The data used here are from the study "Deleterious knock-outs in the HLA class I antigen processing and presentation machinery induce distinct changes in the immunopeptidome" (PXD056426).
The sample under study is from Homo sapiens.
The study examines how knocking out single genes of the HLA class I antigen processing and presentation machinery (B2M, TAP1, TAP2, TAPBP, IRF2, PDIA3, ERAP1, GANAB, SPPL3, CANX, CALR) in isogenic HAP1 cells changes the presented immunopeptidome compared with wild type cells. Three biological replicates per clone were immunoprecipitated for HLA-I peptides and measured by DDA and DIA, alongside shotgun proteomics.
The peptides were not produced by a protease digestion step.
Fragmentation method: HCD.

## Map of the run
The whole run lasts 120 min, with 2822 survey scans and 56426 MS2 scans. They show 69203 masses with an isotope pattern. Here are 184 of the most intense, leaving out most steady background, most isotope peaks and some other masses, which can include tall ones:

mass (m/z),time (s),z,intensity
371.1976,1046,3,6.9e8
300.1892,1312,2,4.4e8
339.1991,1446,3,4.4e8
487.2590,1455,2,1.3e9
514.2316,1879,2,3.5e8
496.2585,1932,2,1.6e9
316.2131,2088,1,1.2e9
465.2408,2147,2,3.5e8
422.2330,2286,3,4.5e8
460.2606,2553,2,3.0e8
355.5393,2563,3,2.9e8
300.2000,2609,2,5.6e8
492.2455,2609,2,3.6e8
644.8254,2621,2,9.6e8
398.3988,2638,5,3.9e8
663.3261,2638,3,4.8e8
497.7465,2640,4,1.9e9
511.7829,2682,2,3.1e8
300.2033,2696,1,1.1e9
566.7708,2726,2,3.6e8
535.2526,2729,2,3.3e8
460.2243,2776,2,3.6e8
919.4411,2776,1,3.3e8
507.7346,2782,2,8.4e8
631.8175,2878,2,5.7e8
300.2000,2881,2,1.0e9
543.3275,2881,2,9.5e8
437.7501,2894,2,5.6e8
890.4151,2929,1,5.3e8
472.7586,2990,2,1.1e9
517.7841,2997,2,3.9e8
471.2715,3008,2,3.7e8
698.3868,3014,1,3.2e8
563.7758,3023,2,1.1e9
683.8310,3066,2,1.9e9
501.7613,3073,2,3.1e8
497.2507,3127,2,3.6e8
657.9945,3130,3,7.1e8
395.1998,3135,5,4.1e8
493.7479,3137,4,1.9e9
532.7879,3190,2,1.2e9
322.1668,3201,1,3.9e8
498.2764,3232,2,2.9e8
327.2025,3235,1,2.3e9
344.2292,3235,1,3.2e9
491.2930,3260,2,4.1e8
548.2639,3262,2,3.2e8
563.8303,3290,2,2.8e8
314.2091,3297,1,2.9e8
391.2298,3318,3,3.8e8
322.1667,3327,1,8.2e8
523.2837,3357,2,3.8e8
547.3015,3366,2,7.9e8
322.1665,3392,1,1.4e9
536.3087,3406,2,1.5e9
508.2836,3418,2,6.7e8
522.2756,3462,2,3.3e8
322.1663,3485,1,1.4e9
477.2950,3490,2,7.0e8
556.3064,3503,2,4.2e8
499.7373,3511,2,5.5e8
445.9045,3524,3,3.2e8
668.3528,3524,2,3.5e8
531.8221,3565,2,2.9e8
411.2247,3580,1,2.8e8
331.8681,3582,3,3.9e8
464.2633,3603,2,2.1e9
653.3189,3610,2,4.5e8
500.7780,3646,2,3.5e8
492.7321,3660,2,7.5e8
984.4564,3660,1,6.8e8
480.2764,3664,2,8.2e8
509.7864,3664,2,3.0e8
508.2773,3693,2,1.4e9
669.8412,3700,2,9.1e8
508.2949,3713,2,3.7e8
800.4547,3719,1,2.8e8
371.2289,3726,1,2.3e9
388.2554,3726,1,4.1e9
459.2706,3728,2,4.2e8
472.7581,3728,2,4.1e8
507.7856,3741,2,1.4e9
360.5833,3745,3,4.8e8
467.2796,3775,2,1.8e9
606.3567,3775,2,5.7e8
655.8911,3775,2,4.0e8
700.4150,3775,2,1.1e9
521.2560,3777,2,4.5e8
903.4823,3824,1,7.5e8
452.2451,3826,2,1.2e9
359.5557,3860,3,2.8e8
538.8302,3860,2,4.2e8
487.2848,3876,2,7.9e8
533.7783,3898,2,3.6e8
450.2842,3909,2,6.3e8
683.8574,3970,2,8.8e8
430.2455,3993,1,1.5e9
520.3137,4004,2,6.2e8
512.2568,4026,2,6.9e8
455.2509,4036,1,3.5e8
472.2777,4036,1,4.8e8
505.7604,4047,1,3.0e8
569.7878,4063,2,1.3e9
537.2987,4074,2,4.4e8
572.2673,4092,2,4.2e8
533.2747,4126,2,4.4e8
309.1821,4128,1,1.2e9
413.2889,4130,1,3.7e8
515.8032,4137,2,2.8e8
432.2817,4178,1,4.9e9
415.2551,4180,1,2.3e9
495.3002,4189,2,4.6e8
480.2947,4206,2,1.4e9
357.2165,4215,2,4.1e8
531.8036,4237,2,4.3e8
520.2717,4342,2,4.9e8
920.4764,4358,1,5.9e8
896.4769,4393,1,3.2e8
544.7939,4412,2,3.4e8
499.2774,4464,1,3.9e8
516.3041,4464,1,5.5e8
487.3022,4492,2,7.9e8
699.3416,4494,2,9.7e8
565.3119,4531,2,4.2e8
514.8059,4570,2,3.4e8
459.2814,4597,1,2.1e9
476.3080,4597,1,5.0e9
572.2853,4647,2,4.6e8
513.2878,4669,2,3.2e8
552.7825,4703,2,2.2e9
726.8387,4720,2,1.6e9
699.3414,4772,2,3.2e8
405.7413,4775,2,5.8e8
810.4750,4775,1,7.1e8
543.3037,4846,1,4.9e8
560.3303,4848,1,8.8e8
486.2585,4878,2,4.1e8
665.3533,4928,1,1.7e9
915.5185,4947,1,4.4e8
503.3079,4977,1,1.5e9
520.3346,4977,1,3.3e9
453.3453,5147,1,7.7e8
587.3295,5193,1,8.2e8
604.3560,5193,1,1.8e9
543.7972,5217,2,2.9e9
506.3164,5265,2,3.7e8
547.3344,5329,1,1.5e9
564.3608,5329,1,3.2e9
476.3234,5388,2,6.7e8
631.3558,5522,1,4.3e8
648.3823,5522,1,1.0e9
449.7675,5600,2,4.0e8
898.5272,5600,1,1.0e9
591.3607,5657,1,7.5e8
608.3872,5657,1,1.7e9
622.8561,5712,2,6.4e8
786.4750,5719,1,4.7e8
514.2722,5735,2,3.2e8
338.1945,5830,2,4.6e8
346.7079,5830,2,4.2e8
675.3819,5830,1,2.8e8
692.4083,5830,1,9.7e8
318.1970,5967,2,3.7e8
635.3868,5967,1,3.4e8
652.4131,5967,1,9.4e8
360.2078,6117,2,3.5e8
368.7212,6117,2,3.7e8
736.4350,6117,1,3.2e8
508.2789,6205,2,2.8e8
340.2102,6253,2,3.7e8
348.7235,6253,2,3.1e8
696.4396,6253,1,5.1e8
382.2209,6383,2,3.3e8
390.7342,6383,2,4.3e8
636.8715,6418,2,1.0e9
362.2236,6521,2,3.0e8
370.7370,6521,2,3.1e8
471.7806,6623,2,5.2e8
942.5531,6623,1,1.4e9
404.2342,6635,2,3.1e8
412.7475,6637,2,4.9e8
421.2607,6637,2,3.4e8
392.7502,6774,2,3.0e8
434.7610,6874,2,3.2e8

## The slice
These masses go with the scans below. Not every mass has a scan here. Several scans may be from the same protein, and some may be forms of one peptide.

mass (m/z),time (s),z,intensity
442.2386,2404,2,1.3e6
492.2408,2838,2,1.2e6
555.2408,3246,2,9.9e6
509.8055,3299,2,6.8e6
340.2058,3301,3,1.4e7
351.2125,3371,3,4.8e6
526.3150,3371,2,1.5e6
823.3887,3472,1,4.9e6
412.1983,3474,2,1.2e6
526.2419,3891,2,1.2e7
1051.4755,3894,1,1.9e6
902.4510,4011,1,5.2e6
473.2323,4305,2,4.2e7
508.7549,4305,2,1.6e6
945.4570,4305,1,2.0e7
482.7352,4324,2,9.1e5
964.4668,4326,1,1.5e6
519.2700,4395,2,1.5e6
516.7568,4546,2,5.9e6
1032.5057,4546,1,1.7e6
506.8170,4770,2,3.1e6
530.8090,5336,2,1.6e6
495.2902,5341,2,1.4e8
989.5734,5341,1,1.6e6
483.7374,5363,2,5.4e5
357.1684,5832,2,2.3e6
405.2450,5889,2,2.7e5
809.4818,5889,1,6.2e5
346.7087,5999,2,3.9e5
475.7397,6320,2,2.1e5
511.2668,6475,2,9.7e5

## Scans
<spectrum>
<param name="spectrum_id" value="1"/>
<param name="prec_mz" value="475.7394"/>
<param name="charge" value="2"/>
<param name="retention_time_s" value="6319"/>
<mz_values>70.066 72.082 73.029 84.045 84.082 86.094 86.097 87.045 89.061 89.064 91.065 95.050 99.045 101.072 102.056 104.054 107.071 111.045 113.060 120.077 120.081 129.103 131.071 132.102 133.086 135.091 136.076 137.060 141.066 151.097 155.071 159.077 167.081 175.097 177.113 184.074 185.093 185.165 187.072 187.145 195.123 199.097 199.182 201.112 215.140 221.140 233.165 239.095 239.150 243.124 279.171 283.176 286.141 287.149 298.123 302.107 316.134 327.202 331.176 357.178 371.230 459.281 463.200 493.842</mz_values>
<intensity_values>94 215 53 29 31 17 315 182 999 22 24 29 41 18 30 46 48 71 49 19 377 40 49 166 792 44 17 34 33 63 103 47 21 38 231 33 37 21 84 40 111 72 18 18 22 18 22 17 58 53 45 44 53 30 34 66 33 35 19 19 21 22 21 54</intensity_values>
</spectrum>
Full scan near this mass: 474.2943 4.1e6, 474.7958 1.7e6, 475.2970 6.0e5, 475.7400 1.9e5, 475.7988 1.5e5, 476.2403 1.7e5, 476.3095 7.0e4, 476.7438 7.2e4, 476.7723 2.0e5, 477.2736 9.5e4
Peak annotations: 132.102 = y1 | 279.171 = y2 | 187.072 = b2 | 286.141 = b3 | 357.178 = b4 | 159.077 = a2 | 298.123 = int. PSM-H2O | 316.134 = int. PSM | 463.200 = int. PSMF | 70.066 = Imm-P | 72.082 = Imm-V | 84.045 = Imm-E-H2O | 86.097 = Imm-L/I | 102.056 = Imm-E | 104.054 = Imm-M | 120.081 = Imm-F
Top candidate: GEVAPSMFL 0.95
Protein: NPC intracellular cholesterol transporter 1 (NPC1, O15118)

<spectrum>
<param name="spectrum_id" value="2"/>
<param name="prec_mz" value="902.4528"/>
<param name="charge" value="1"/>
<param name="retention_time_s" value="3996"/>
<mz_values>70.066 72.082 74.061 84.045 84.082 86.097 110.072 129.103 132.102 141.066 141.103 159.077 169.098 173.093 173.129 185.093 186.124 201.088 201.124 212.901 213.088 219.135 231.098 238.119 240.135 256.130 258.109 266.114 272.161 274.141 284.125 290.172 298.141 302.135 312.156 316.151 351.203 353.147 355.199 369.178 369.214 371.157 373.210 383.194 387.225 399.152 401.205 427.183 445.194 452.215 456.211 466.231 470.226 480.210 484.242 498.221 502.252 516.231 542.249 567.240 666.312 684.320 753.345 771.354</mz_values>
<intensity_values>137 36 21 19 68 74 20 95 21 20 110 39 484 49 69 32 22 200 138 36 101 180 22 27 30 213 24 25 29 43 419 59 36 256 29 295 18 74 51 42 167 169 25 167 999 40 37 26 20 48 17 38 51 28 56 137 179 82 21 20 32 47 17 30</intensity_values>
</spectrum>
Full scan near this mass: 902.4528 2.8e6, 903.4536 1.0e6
Peak annotations: 132.102 = y1 | 219.135 = y2 | 290.172 = y3 | 387.225 = y4 | 502.252 = y5 | 201.088 = b2 | 302.135 = b3 | 401.205 = b4 | 516.231 = b5 | 684.320 = b7 | 771.354 = b8 | 201.124 = y2-H2O | 272.161 = y3-H2O | 369.214 = y4-H2O | 484.242 = y5-H2O | 383.194 = b4-H2O | 498.221 = b5-H2O | 666.312 = b7-H2O | 753.345 = b8-H2O | 173.093 = a2 | 274.141 = a3 | 373.210 = a4 | 141.066 = int. AS-H2O | 141.103 = int. PA-CO | 159.077 = int. AS | 169.098 = int. PA | 185.093 = int. DP-CO | 213.088 = int. DP | 231.098 = int. ET | 238.119 = int. PAS-H2O | 256.130 = int. PAS | 284.125 = int. DPA | 298.141 = int. TVD-H2O | 312.156 = int. VDP | 316.151 = int. TVD | 371.157 = int. DPAS | 445.194 = int. ETVD | 70.066 = Imm-P | 72.082 = Imm-V | 74.061 = Imm-T | 84.045 = Imm-E-H2O | 86.097 = Imm-L/I
Top candidate: AETVDPASL 0.99
Protein: Fascin (FSCN1, Q16658)

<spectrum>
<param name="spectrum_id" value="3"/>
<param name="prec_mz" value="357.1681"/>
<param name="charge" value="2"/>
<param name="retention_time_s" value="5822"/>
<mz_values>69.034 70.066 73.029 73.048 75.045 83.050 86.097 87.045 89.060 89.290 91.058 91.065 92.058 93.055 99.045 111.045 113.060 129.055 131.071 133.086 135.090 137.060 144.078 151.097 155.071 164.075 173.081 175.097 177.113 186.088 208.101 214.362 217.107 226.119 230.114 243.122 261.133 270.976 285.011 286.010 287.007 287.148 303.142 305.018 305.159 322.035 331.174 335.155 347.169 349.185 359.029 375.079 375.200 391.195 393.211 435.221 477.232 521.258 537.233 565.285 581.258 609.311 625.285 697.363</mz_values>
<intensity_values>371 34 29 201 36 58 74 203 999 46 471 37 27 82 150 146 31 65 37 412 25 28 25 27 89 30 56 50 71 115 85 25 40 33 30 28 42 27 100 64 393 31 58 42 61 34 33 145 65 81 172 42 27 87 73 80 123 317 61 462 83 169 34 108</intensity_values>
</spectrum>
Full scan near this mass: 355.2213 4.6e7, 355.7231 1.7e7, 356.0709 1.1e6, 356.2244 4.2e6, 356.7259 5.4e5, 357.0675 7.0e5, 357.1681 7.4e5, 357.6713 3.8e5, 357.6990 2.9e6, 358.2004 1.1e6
Peak annotations: none made
Top candidate: unidentified

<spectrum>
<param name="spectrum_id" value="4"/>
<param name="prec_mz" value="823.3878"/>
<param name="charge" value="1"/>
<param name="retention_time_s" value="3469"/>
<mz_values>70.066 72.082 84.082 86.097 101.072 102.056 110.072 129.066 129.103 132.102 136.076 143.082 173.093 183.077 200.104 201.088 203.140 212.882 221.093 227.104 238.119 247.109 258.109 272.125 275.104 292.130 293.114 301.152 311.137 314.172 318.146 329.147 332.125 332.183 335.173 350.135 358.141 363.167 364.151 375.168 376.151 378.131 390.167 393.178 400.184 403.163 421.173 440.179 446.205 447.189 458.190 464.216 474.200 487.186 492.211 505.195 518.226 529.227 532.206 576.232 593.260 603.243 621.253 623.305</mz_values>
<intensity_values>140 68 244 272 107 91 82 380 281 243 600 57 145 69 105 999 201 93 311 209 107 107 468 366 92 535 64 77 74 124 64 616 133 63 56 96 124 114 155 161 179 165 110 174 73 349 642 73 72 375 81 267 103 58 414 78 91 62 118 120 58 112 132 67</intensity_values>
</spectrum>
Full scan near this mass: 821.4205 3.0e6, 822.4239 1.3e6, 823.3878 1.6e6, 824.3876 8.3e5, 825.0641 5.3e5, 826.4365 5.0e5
Peak annotations: 132.102 = y1 | 203.140 = y2 | 332.183 = y3 | 623.305 = y6 | 201.088 = b2 | 364.151 = b3 | 421.173 = b4 | 492.211 = b5 | 621.253 = b6 | 314.172 = y3-H2O | 403.163 = b4-H2O | 474.200 = b5-H2O | 603.243 = b6-H2O | 173.093 = a2 | 393.178 = a4 | 464.216 = a5 | 593.260 = a6 | 258.109 = int. GAE | 272.125 = int. AEA | 292.130 = int. YGA | 329.147 = int. GAEA | 332.125 = int. EYG-H2O | 350.135 = int. EYG | 86.097 = Imm-L/I | 102.056 = Imm-E | 136.076 = Imm-Y
Top candidate: AEYGAEAL 0.95
Protein: Hemoglobin subunit alpha (HBA, P01966, Bos taurus) (or a close relative), a common contaminant

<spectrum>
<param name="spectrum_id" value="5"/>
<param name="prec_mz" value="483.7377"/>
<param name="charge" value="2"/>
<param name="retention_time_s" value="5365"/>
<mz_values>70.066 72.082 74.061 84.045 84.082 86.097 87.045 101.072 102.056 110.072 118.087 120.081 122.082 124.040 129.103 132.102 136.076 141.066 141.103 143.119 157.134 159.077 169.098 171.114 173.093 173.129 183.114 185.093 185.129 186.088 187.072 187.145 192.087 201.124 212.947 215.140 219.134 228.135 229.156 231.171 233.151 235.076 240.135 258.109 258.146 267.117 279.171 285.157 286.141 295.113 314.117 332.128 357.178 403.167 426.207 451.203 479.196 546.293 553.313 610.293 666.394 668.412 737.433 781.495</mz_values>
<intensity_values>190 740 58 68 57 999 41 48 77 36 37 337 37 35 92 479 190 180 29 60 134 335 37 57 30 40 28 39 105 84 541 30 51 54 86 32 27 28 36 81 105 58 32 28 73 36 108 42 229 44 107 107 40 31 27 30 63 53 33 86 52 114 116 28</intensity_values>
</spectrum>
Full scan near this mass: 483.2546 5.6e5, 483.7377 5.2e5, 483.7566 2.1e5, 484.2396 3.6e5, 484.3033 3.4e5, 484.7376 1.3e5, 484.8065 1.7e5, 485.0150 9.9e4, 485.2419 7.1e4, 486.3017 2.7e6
Relative to scan 1, this peptide measures about 16.00 Da heavier. The peaks in common include scan 1's b2, b3, b4, y1 and y2.
Peak annotations: 132.102 = y1 | 279.171 = y2 | 426.207 = y3 | 610.293 = y5 | 187.072 = b2 | 286.141 = b3 | 357.178 = b4 | 546.293 = y5-CH4SO | 159.077 = a2 | 258.146 = a3 | 141.103 = int. AP-CO | 143.119 = int. VA-CO | 169.098 = int. AP | 171.114 = int. VA | 185.093 = int. PS | 235.076 = int. SM[+15.9949] | 267.117 = int. M[+15.9949]F-CO | 295.113 = int. M[+15.9949]F | 314.117 = int. PSM[+15.9949]-H2O | 332.128 = int. PSM[+15.9949] | 403.167 = int. APSM[+15.9949] | 479.196 = int. PSM[+15.9949]F | 70.066 = Imm-P | 72.082 = Imm-V | 84.045 = Imm-E-H2O | 86.097 = Imm-L/I | 102.056 = Imm-E | 120.081 = Imm-F
Top candidate: GEVAPSM[+15.9949]FL 0.98
Protein: NPC intracellular cholesterol transporter 1 (NPC1, O15118)

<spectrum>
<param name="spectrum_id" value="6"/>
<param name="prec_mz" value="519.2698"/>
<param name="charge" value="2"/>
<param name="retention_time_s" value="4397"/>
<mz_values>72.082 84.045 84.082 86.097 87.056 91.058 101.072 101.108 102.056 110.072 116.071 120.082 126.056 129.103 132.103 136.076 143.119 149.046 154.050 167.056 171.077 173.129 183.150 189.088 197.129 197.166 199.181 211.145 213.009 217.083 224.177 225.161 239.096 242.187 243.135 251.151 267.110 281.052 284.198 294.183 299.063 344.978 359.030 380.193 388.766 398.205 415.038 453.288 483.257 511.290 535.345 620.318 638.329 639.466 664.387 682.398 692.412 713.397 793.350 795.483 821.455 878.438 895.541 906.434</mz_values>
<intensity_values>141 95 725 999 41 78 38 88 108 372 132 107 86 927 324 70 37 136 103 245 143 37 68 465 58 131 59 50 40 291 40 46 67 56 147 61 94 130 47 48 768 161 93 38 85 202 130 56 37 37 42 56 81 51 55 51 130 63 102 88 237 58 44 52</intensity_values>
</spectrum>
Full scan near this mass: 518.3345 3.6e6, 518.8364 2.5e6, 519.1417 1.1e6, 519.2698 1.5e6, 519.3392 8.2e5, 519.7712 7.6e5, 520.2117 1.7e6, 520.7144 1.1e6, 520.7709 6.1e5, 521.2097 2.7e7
Peak annotations: 132.103 = y1 | 692.412 = y6 | 821.455 = y7 | 217.083 = b2 | 793.350 = b7 | 906.434 = b8 | 284.198 = y3-H2O | 189.088 = a2 | 878.438 = a8 | 84.045 = Imm-E-H2O | 86.097 = Imm-L/I | 102.056 = Imm-E | 120.082 = Imm-F
Top candidate: SEESRFGIL 0.95
Protein: Transmembrane protein 131-like (TMEM131L, A2VDJ0)

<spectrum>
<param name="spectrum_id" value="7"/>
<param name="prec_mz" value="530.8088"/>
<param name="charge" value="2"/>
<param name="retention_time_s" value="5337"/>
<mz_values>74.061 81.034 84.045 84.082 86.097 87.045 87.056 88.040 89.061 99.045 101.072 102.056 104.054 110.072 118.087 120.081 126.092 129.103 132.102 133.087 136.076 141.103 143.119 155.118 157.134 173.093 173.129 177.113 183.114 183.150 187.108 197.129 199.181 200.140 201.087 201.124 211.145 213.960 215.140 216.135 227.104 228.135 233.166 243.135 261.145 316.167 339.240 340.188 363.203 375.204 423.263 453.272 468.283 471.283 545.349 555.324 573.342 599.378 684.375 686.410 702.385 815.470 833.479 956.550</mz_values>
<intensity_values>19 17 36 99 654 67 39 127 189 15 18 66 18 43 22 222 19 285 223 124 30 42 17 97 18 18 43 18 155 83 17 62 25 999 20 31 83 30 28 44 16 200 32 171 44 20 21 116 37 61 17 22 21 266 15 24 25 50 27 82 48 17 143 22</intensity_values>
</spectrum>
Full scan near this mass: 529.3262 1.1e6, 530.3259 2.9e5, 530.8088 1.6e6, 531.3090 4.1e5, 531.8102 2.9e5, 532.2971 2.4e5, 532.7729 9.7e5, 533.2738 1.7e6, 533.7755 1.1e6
Peak annotations: 132.102 = y1 | 261.145 = y2 | 471.283 = y4 | 599.378 = y5 | 686.410 = y6 | 833.479 = y7 | 228.135 = b2 | 375.204 = b3 | 243.135 = y2-H2O | 453.272 = y4-H2O | 815.470 = y7-H2O | 87.056 = a1 | 200.140 = a2 | 183.150 = int. PI-CO | 211.145 = int. PI | 216.135 = int. SK | 339.240 = int. KPI | 340.188 = int. PIE | 363.203 = int. FSK | 468.283 = int. KPIE | 84.045 = Imm-E-H2O | 84.082 = Imm-K-NH3 | 86.097 = Imm-L/I | 102.056 = Imm-E | 120.081 = Imm-F
Top candidate: NLFSKPIEI 0.99
Protein: Rab11 family-interacting protein 2 (RAB11FIP2, Q7L804)

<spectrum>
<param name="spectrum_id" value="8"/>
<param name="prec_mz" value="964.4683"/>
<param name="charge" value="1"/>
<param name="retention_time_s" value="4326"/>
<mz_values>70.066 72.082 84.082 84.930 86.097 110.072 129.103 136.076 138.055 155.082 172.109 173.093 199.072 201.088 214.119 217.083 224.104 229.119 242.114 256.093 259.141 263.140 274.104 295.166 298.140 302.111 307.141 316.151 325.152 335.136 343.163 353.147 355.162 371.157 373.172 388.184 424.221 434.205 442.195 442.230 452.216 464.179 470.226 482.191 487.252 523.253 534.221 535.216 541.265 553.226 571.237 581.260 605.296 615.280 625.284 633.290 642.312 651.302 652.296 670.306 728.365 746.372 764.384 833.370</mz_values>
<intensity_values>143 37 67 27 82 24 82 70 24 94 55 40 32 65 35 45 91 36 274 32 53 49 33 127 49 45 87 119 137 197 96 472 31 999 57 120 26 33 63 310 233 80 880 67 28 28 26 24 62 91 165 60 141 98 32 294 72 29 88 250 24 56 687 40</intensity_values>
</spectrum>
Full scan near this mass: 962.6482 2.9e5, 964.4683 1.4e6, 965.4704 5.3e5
Peak annotations: 295.166 = y2 | 764.384 = y7 | 201.088 = b2 | 298.140 = b3 | 355.162 = b4 | 442.195 = b5 | 571.237 = b6 | 670.306 = b7 | 833.370 = b8 | 746.372 = y7-H2O | 553.226 = b6-H2O | 652.296 = b7-H2O | 173.093 = a2 | 642.312 = a7 | 224.104 = int. PGS-H2O | 242.114 = int. PGS | 256.093 = int. GSE-H2O | 274.104 = int. GSE | 316.151 = int. SEV | 371.157 = int. EPGS | 373.172 = int. GSEV | 470.226 = int. PGSEV | 633.290 = int. PGSEVY | 70.066 = Imm-P | 72.082 = Imm-V | 86.097 = Imm-L/I | 136.076 = Imm-Y
Top candidate: AEPGSEVYL 0.99
Protein: Glycogen debranching enzyme (AGL, P35573)

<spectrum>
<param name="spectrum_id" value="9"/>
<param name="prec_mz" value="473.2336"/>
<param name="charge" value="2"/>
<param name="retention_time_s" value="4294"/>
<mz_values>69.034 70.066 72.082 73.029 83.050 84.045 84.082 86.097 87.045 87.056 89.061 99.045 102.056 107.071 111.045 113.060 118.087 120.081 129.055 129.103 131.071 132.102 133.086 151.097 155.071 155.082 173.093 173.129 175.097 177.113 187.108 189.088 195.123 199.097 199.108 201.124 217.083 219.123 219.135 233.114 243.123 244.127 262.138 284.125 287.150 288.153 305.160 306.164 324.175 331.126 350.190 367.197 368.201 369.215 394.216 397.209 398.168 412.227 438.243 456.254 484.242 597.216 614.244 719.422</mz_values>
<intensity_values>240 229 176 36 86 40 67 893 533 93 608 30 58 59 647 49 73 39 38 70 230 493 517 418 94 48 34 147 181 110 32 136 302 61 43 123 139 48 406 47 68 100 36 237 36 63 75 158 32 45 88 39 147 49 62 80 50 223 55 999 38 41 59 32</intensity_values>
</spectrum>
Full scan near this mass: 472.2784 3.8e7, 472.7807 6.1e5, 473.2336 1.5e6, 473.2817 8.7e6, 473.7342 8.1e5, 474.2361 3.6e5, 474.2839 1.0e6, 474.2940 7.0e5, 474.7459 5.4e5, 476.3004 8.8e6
Peak annotations: 132.102 = y1 | 219.135 = y2 | 217.083 = b2 | 331.126 = b3 | 614.244 = b6 | 201.124 = y2-H2O | 597.216 = b6-NH3 | 189.088 = a2 | 284.125 = int. PGE | 397.209 = int. PGEI | 398.168 = int. ENPG | 484.242 = int. PGEIS | 70.066 = Imm-P | 84.045 = Imm-E-H2O | 86.097 = Imm-L/I | 87.056 = Imm-N | 102.056 = Imm-E
Top candidate: SENPGEISL 0.85; DTNAPDLSL 0.15
Different peptides fit this precursor.
Protein: Sorting nexin-18 (SNX18, Q96RF0)

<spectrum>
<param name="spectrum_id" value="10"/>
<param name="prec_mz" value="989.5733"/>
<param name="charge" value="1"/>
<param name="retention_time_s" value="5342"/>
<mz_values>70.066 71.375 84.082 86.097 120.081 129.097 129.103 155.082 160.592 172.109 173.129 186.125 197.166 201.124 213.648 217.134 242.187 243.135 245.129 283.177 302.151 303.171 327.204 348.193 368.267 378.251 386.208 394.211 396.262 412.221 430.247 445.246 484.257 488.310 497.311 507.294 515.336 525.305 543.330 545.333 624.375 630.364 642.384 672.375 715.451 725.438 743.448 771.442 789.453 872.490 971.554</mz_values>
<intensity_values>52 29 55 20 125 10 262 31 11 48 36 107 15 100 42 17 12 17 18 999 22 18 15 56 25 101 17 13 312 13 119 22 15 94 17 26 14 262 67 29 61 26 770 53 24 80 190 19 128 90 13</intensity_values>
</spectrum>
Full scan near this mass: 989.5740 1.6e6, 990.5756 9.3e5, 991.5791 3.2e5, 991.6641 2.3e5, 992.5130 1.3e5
Peak annotations: 488.310 = y4 | 545.333 = y5 | 642.384 = y6 | 789.453 = y7 | 201.124 = b2 | 348.193 = b3 | 445.246 = b4 | 630.364 = b6 | 743.448 = b7 | 872.490 = b8 | 624.375 = y6-H2O | 771.442 = y7-H2O | 484.257 = b5-H2O | 725.438 = b7-H2O | 173.129 = a2 | 715.451 = a7 | 971.554 = p-H2O | 155.082 = int. PG | 186.125 = int. GK | 217.134 = int. FP-CO | 242.187 = int. KL | 243.135 = int. LE | 245.129 = int. FP | 283.177 = int. PGK | 302.151 = int. FPG | 396.262 = int. PGKL | 430.247 = int. FPGK | 525.305 = int. PGKLE | 70.066 = Imm-P | 84.082 = Imm-K-NH3 | 86.097 = Imm-L/I | 120.081 = Imm-F
Top candidate: SLFPGKLEV 0.99
Protein: Protein flightless-1 homolog (FLII, Q13045)

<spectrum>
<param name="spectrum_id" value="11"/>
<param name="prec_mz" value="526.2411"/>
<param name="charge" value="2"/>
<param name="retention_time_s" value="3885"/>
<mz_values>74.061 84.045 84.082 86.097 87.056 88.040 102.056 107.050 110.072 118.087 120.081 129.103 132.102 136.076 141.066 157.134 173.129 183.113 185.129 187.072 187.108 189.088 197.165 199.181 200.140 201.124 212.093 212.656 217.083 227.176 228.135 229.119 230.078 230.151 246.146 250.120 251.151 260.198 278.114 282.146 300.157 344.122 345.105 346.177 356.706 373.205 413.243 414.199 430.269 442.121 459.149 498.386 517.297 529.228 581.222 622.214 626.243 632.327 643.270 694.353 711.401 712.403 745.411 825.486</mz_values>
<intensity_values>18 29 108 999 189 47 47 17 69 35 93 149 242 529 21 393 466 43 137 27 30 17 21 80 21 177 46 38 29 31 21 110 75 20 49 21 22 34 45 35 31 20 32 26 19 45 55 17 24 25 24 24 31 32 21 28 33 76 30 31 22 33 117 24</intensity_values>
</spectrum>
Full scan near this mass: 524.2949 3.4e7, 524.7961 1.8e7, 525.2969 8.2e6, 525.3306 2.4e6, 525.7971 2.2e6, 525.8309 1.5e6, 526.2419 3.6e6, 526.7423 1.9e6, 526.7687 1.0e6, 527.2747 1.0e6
Peak annotations: 132.102 = y1 | 246.146 = y2 | 185.129 = b2 | 300.157 = b3 | 414.199 = b4 | 529.228 = b5 | 643.270 = b6 | 228.135 = y2-H2O | 229.119 = y2-NH3 | 282.146 = b3-H2O | 626.243 = b6-NH3 | 157.134 = a2 | 230.078 = int. DN | 250.120 = int. NY-CO | 278.114 = int. NY | 344.122 = int. NDN | 345.105 = int. DND | 459.149 = int. DNDN | 86.097 = Imm-L/I | 87.056 = Imm-N | 88.040 = Imm-D | 136.076 = Imm-Y
Top candidate: ALDNDNYNL 0.99
Protein: Glycogen debranching enzyme (AGL, P35573)

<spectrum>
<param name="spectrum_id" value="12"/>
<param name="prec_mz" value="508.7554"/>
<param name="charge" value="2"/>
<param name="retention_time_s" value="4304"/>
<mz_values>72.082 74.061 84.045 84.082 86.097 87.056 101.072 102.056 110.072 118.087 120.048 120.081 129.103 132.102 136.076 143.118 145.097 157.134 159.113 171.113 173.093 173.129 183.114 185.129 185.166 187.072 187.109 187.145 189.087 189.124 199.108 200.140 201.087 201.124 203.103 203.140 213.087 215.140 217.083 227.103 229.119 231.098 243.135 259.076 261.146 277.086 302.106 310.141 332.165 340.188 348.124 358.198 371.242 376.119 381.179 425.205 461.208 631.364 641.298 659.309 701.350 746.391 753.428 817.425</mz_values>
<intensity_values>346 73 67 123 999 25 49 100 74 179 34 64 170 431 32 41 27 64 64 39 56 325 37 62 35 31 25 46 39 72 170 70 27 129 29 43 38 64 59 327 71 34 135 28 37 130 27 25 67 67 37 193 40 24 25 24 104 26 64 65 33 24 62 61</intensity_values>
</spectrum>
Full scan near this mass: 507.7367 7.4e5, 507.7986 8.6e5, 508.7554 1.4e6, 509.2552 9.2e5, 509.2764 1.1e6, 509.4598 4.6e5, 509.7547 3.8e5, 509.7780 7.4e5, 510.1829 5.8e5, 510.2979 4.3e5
Peak annotations: 132.102 = y1 | 261.146 = y2 | 358.198 = y3 | 185.129 = b2 | 332.165 = b3 | 461.208 = b4 | 659.309 = b6 | 243.135 = y2-H2O | 340.188 = y3-H2O | 641.298 = b6-H2O | 157.134 = a2 | 348.124 = int. AM[+15.9949]E | 425.205 = int. EPTP | 74.061 = Imm-T | 84.045 = Imm-E-H2O | 86.097 = Imm-L/I | 102.056 = Imm-E
Top candidate: LAM[+15.9949]EPTPEL 0.95
Protein: Lon protease homolog, mitochondrial (LONP1, P36776)

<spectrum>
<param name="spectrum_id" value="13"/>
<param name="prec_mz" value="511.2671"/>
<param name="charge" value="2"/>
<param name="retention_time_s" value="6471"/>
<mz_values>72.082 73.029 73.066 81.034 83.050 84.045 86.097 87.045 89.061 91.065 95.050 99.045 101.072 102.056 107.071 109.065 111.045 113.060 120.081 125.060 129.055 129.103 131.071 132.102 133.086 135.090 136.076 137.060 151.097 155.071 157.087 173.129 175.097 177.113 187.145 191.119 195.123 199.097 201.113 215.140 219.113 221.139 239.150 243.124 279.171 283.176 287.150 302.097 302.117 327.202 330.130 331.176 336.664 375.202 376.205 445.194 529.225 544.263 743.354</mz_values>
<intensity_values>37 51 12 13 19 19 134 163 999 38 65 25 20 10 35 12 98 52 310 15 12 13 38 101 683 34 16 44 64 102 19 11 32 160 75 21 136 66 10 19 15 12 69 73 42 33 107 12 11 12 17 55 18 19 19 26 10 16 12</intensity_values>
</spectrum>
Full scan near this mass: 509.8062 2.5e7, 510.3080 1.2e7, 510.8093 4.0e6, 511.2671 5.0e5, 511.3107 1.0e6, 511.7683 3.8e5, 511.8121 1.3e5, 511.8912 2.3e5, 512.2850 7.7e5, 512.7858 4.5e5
Peak annotations: 132.102 = y1 | 279.171 = y2 | 215.140 = b2 | 445.194 = b4 | 544.263 = b5 | 743.354 = b7 | 187.145 = a2 | 72.082 = Imm-V | 84.045 = Imm-Q-NH3 | 86.097 = Imm-L/I | 101.072 = Imm-Q | 120.081 = Imm-F
Top candidate: TLDDVQAFL 0.99
Protein: Molybdenum cofactor sulfurase (MOCOS, Q96EN8)

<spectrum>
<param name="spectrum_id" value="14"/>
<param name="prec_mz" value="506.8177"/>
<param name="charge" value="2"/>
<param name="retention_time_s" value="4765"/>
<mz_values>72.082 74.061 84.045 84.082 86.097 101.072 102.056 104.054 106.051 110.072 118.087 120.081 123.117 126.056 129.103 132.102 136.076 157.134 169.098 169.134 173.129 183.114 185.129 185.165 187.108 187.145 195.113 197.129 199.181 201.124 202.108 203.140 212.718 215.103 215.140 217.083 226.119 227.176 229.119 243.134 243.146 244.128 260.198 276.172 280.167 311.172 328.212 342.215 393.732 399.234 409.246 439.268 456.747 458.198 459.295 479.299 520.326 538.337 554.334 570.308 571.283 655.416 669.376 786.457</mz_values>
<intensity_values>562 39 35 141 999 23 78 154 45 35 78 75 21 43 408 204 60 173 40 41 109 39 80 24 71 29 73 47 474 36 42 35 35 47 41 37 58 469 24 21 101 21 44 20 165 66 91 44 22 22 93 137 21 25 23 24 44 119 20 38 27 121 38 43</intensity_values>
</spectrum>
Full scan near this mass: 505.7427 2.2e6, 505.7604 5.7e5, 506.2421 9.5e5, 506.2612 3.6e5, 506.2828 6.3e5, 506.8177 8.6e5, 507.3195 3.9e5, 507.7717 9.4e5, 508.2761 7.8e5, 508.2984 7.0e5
Peak annotations: 118.087 = y1 | 459.295 = y4 | 655.416 = y6 | 328.212 = y6 2+ | 786.457 = y7 | 393.732 = y7 2+ | 227.176 = b2 | 554.334 = b5 | 439.268 = b8-H2O 2+ | 199.181 = a2 | 169.134 = int. PV-CO | 197.129 = int. PV | 243.146 = int. NK | 311.172 = int. PVN | 342.215 = int. VNK | 538.337 = int. PVNKV | 72.082 = Imm-V | 84.082 = Imm-K-NH3 | 86.097 = Imm-L/I | 104.054 = Imm-M
Top candidate: ILMPVNKVV 0.90
Protein: YEATS domain-containing protein 2 (YEATS2, Q9ULM3)

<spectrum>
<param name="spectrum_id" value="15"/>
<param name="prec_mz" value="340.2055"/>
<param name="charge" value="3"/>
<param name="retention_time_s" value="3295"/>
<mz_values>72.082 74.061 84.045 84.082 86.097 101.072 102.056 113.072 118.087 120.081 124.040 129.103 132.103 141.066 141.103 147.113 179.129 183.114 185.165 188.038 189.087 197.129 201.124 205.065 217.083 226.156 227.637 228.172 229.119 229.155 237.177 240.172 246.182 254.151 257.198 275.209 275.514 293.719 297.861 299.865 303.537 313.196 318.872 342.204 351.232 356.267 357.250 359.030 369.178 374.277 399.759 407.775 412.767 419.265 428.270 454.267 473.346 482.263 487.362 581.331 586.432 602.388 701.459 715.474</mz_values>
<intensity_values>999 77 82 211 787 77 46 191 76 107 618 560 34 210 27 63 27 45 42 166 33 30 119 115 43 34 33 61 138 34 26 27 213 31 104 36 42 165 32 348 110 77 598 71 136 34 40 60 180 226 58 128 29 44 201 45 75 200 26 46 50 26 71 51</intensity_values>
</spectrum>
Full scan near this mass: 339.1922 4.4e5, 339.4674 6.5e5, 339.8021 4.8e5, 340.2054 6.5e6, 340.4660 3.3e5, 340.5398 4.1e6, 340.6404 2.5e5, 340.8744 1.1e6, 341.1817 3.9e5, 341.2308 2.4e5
Peak annotations: 118.087 = y1 | 246.182 = y2 | 374.277 = y3 | 473.346 = y4 | 237.177 = y4 2+ | 586.432 = y5 | 293.719 = y5 2+ | 701.459 = y6 | 351.232 = y6 2+ | 407.775 = y7 2+ | 205.065 = b2 | 228.172 = y2-H2O | 229.155 = y2-NH3 | 356.267 = y3-H2O | 357.250 = y3-NH3 | 179.129 = y3-NH3 2+ | 141.066 = b2-CH4SO | 254.151 = b3-CH4SO | 369.178 = b4-CH4SO | 482.263 = b5-CH4SO | 581.331 = b6-CH4SO | 318.872 = p-CH4SO 3+ | 342.204 = int. LDL | 72.082 = Imm-V | 84.082 = Imm-K-NH3 | 86.097 = Imm-L/I
Top candidate: GM[+15.9949]LDLVKKV 0.99
Protein: Glucocorticoid modulatory element-binding protein 2 (GMEB2, Q9UKD1)

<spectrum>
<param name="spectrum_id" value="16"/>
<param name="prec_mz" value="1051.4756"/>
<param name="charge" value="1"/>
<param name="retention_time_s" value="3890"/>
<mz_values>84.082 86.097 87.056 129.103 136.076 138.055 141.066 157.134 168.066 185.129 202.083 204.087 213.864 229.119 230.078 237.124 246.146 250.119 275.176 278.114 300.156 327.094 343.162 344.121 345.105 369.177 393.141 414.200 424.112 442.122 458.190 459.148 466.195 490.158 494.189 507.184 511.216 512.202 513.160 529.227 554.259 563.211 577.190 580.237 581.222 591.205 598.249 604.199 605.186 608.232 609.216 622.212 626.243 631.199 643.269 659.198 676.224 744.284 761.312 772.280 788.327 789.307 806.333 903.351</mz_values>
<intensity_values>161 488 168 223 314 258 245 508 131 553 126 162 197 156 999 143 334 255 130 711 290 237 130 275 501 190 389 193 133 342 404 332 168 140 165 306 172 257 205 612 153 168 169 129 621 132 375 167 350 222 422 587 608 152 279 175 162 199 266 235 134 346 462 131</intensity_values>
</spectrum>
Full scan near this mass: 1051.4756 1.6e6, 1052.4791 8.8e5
Same neutral mass as scan 11, at another charge and at about the same time. Recurring here: scan 11's b2, b3, b4, b5, b6 and y2.
Peak annotations: 246.146 = y2 | 185.129 = b2 | 300.156 = b3 | 414.200 = b4 | 529.227 = b5 | 643.269 = b6 | 806.333 = b7 | 511.216 = b5-H2O | 512.202 = b5-NH3 | 626.243 = b6-NH3 | 788.327 = b7-H2O | 789.307 = b7-NH3 | 903.351 = b8-NH3 | 157.134 = a2 | 343.162 = int. LDN | 344.121 = int. NDN | 345.105 = int. DND | 393.141 = int. DNY | 458.190 = int. LDND | 459.148 = int. DNDN | 507.184 = int. NDNY | 86.097 = Imm-L/I | 87.056 = Imm-N | 136.076 = Imm-Y
Top candidate: ALDNDNYNL 0.99
Protein: Glycogen debranching enzyme (AGL, P35573)

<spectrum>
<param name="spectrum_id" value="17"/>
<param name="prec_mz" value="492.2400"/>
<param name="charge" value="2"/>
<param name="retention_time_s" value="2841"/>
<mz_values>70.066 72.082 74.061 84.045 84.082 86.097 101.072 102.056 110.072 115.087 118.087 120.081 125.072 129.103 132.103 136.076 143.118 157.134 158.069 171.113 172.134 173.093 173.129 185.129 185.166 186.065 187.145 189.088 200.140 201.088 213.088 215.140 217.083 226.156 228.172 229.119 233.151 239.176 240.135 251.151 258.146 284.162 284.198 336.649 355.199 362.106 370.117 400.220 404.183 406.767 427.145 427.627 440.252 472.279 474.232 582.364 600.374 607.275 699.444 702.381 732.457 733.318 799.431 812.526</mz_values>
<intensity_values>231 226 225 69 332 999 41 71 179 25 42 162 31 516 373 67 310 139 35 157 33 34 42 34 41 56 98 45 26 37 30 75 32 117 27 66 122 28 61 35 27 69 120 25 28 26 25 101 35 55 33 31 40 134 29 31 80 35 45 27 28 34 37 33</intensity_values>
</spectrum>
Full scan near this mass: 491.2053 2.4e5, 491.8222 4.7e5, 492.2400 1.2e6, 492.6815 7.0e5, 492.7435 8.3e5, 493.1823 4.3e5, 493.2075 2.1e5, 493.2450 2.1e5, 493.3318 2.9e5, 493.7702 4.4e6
Peak annotations: 132.103 = y1 | 233.151 = y2 | 215.140 = b2 | 607.275 = b5 | 474.232 = b4-H2O | 733.318 = b7-H2O | 74.061 = a1 | 187.145 = a2 | 86.097 = Imm-L/I | 136.076 = Imm-Y
Top candidate: TLNYDGSTI 0.95
Protein: Cell adhesion molecule DSCAM (DSCAM, O60469)

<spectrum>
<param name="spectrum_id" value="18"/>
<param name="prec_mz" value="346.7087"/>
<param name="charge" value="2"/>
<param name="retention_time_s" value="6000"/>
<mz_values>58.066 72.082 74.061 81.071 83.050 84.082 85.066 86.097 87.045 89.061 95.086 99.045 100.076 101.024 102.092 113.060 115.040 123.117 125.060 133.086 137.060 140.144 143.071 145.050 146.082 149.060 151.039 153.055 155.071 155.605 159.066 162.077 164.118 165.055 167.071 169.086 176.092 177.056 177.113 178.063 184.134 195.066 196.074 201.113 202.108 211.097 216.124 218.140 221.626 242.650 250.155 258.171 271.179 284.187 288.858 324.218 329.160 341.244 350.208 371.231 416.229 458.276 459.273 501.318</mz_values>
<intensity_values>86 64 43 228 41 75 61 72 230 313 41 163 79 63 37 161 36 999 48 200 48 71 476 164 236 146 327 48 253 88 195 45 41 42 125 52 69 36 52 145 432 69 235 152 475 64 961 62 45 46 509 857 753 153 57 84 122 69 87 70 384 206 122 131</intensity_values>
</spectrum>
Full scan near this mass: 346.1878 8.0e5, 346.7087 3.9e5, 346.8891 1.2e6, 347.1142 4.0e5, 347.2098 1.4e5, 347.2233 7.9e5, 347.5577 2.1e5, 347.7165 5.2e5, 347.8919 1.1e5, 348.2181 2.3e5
Peak annotations: none made
Top candidate: unidentified

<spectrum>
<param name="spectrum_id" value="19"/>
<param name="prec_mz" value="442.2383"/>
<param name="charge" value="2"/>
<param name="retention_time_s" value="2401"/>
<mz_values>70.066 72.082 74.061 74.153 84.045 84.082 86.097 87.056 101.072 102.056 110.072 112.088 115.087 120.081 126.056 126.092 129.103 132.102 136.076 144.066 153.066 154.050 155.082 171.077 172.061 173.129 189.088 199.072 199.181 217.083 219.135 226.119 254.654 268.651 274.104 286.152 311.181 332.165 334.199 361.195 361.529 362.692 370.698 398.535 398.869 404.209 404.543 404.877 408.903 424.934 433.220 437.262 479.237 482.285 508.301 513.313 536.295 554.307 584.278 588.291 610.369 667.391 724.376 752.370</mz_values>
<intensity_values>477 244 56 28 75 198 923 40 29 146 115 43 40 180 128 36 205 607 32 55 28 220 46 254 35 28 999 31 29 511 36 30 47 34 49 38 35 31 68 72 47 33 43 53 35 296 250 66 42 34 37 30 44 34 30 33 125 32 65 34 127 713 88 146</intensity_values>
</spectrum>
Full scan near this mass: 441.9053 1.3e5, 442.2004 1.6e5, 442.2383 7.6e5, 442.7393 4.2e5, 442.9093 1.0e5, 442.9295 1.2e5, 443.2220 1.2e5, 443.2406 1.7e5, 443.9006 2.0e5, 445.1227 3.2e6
Peak annotations: 132.102 = y1 | 513.313 = y5 | 610.369 = y6 | 667.391 = y7 | 334.199 = y7 2+ | 217.083 = b2 | 274.104 = b3 | 584.278 = b6 | 752.370 = b8 | 199.072 = b2-H2O | 332.165 = b7-H2O 2+ | 189.088 = a2 | 724.376 = a8 | 155.082 = int. GP | 226.119 = int. GPA | 311.181 = int. GPR | 70.066 = Imm-P | 84.045 = Imm-E-H2O | 86.097 = Imm-L/I | 102.056 = Imm-E | 112.088 = Imm-R-NH3
Top candidate: SEGPRGPAL 0.99
Protein: Palmitoyltransferase ZDHHC8 (ZDHHC8, Q9ULC8)

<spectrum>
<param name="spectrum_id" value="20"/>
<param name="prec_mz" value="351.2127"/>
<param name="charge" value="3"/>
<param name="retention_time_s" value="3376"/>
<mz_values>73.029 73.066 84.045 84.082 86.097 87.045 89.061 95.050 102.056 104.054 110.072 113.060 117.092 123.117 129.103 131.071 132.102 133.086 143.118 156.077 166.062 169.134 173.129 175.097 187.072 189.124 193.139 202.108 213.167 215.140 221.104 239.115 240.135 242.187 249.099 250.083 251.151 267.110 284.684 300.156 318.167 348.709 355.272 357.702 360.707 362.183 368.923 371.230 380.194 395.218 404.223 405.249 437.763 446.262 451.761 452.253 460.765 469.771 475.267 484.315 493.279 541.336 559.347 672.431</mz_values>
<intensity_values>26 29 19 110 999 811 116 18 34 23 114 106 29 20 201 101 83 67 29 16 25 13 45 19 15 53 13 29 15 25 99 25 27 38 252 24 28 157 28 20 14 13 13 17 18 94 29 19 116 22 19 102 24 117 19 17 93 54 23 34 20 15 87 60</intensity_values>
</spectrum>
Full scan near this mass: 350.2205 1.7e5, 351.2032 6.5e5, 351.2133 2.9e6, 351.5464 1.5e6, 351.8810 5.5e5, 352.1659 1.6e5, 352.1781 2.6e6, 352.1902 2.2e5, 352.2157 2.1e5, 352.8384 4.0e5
Peak annotations: 132.102 = y1 | 189.124 = y2 | 318.167 = y3 | 446.262 = y4 | 559.347 = y5 | 672.431 = y6 | 405.249 = y7 2+ | 469.771 = y8 2+ | 380.194 = b3 | 493.279 = b4 | 460.765 = b8 2+ | 300.156 = y3-H2O | 541.336 = y5-H2O | 362.183 = b3-H2O | 475.267 = b4-H2O | 451.761 = b8-H2O 2+ | 452.253 = b8-NH3 2+ | 215.140 = a2 | 187.072 = int. EG | 239.115 = int. EH-CO | 242.187 = int. LK | 249.099 = int. EH-H2O | 251.151 = int. HL | 267.110 = int. EH | 355.272 = int. LLK | 371.230 = int. LKE | 484.315 = int. LLKE | 84.045 = Imm-E-H2O | 84.082 = Imm-K-NH3 | 86.097 = Imm-L/I | 102.056 = Imm-E | 110.072 = Imm-H
Top candidate: LEHLLKEGL 0.99
Protein: Vacuolar-sorting protein SNF8 (SNF8, Q96H20)

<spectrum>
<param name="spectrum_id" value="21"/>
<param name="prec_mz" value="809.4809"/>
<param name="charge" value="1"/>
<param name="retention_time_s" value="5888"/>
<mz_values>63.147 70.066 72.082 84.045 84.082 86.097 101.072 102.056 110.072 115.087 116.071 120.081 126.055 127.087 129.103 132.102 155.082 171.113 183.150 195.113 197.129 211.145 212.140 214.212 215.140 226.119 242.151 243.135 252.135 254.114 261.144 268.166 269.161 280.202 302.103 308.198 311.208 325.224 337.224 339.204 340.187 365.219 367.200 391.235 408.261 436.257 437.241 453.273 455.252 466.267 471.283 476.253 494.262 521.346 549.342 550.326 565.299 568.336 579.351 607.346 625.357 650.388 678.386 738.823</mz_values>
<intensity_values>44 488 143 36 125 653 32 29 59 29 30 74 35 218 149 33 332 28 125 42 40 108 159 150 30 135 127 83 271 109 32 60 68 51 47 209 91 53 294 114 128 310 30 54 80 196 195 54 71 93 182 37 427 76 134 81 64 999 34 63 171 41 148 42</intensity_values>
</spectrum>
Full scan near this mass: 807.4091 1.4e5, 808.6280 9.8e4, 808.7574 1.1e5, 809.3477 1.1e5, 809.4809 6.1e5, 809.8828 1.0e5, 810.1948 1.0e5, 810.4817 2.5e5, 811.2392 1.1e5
Peak annotations: 132.102 = y1 | 261.144 = y2 | 471.283 = y4 | 568.336 = y5 | 625.357 = y6 | 242.151 = b3 | 339.204 = b4 | 436.257 = b5 | 549.342 = b6 | 678.386 = b7 | 243.135 = y2-H2O | 453.273 = y4-H2O | 550.326 = y5-H2O | 607.346 = y6-H2O | 311.208 = a4 | 408.261 = a5 | 521.346 = a6 | 650.388 = a7 | 127.087 = int. GP-CO | 155.082 = int. GP | 183.150 = int. PL-CO | 195.113 = int. PP | 211.145 = int. PL | 226.119 = int. AGP | 252.135 = int. GPP | 308.198 = int. PPL | 340.187 = int. PLE | 365.219 = int. GPPL | 437.241 = int. PPLE | 70.066 = Imm-P | 84.045 = Imm-E-H2O | 86.097 = Imm-L/I | 102.056 = Imm-E
Top candidate: LAGPPLEI 0.99
Protein: 2-oxoglutarate and iron-dependent oxygenase JMJD4 (JMJD4, Q9H9V9)

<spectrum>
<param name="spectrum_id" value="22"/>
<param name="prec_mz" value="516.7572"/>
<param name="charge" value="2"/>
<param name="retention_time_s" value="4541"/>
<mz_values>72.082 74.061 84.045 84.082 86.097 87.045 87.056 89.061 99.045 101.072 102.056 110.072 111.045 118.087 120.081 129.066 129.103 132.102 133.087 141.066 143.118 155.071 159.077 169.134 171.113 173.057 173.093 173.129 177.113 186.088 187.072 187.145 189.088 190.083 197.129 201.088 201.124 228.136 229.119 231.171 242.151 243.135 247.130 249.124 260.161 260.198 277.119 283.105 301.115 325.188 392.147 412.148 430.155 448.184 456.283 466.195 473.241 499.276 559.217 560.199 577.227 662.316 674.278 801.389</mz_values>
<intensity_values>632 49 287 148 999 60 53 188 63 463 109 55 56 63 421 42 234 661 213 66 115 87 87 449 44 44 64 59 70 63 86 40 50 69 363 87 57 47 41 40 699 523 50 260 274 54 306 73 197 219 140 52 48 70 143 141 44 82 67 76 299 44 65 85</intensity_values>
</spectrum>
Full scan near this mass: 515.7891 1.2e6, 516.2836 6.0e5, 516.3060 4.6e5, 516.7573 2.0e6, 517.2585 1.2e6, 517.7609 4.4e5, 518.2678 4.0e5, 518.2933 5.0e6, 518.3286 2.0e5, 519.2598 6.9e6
Peak annotations: 132.102 = y1 | 260.161 = y2 | 456.283 = y4 | 277.119 = b2 | 392.147 = b3 | 577.227 = b5 | 674.278 = b6 | 242.151 = y2-H2O | 243.135 = y2-NH3 | 559.217 = b5-H2O | 560.199 = b5-NH3 | 249.124 = a2 | 169.134 = int. PV-CO | 173.057 = int. DG | 186.088 = int. GQ | 197.129 = int. PV | 228.136 = int. VQ | 301.115 = int. DGQ | 325.188 = int. QPV | 430.155 = int. EDGQ | 72.082 = Imm-V | 84.045 = Imm-E-H2O | 86.097 = Imm-L/I | 101.072 = Imm-Q | 102.056 = Imm-E | 120.081 = Imm-F
Top candidate: FEDGQPVQL 0.99
Protein: Zinc finger protein 76 (ZNF76, P36508)

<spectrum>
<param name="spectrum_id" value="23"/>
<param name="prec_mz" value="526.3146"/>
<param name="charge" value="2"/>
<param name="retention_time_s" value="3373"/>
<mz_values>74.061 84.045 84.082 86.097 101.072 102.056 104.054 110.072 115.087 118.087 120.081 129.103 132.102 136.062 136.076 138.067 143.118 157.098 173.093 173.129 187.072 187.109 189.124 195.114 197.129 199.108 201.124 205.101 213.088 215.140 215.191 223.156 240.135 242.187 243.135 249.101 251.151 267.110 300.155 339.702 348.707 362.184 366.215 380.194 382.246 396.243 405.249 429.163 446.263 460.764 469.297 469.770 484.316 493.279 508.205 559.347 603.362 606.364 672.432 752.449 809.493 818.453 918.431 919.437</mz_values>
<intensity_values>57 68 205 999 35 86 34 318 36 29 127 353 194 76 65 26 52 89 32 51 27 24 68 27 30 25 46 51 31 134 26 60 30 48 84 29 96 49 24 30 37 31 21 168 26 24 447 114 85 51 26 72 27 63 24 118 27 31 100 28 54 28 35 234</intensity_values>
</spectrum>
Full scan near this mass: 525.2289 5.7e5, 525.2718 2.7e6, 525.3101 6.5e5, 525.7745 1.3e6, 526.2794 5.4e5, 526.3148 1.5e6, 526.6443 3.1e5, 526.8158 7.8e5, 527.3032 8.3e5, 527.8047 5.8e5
Same neutral mass as scan 20, in a different charge state and at about the same time. The peaks in common include that scan's b8 2+, y1, y2, y4, y5, y6, y7 2+ and y8 2+.
Peak annotations: 132.102 = y1 | 189.124 = y2 | 446.263 = y4 | 559.347 = y5 | 672.432 = y6 | 809.493 = y7 | 405.249 = y7 2+ | 469.770 = y8 2+ | 243.135 = b2 | 380.194 = b3 | 493.279 = b4 | 606.364 = b5 | 460.764 = b8 2+ | 300.155 = y3-H2O | 396.243 = y7-H2O 2+ | 362.184 = b3-H2O | 215.140 = a2 | 187.072 = int. EG | 223.156 = int. HL-CO | 242.187 = int. LK | 249.101 = int. EH-H2O | 251.151 = int. HL | 267.110 = int. EH | 484.316 = int. LLKE | 84.045 = Imm-E-H2O | 84.082 = Imm-K-NH3 | 86.097 = Imm-L/I | 102.056 = Imm-E | 110.072 = Imm-H
Top candidate: LEHLLKEGL 0.99
Protein: Vacuolar-sorting protein SNF8 (SNF8, Q96H20)

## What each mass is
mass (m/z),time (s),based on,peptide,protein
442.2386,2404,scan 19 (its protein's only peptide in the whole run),SEGPRGPAL,ZDHHC8 (rests on one peptide)
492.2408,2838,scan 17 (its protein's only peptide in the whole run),TLNYDGSTI,DSCAM (rests on one peptide)
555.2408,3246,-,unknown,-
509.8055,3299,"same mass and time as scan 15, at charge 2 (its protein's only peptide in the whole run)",GM[+15.9949]LDLVKKV,GMEB2 (rests on one peptide)
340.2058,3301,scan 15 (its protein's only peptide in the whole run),GM[+15.9949]LDLVKKV,GMEB2 (rests on one peptide)
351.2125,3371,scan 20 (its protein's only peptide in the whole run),LEHLLKEGL,SNF8 (rests on one peptide)
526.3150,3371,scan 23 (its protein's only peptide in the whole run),LEHLLKEGL,SNF8 (rests on one peptide)
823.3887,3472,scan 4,AEYGAEAL,"HBA of Bos taurus (or a close relative), a contaminant"
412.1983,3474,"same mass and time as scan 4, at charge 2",AEYGAEAL,"HBA of Bos taurus (or a close relative), a contaminant"
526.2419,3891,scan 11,ALDNDNYNL,AGL
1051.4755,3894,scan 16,ALDNDNYNL,AGL
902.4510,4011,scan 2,AETVDPASL,FSCN1
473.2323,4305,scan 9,SENPGEISL,SNX18
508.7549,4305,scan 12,LAM[+15.9949]EPTPEL,LONP1
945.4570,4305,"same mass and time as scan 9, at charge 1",SENPGEISL,SNX18
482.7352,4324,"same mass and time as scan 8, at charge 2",AEPGSEVYL,AGL
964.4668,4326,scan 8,AEPGSEVYL,AGL
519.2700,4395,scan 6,SEESRFGIL,TMEM131L
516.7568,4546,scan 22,FEDGQPVQL,ZNF76
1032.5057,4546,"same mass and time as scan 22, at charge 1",FEDGQPVQL,ZNF76
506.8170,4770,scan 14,ILMPVNKVV,YEATS2
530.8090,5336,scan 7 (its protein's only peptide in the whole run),NLFSKPIEI,RAB11FIP2 (rests on one peptide)
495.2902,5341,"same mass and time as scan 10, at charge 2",SLFPGKLEV,FLII
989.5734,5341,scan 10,SLFPGKLEV,FLII
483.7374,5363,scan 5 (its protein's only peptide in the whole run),GEVAPSM[+15.9949]FL,NPC1 (rests on one peptide)
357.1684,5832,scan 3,unknown,-
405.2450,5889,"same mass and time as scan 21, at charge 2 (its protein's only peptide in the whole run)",LAGPPLEI,JMJD4 (rests on one peptide)
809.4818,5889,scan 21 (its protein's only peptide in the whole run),LAGPPLEI,JMJD4 (rests on one peptide)
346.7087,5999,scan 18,unknown,-
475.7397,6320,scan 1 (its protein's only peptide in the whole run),GEVAPSMFL,NPC1 (rests on one peptide)
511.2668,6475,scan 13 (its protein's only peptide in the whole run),TLDDVQAFL,MOCOS (rests on one peptide)

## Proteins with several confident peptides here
- Scans 8, 11 and 16: 2 peptides of Glycogen debranching enzyme (AGL, P35573). These scans cover residues 472-480 and 1431-1439 of its 1532 residues.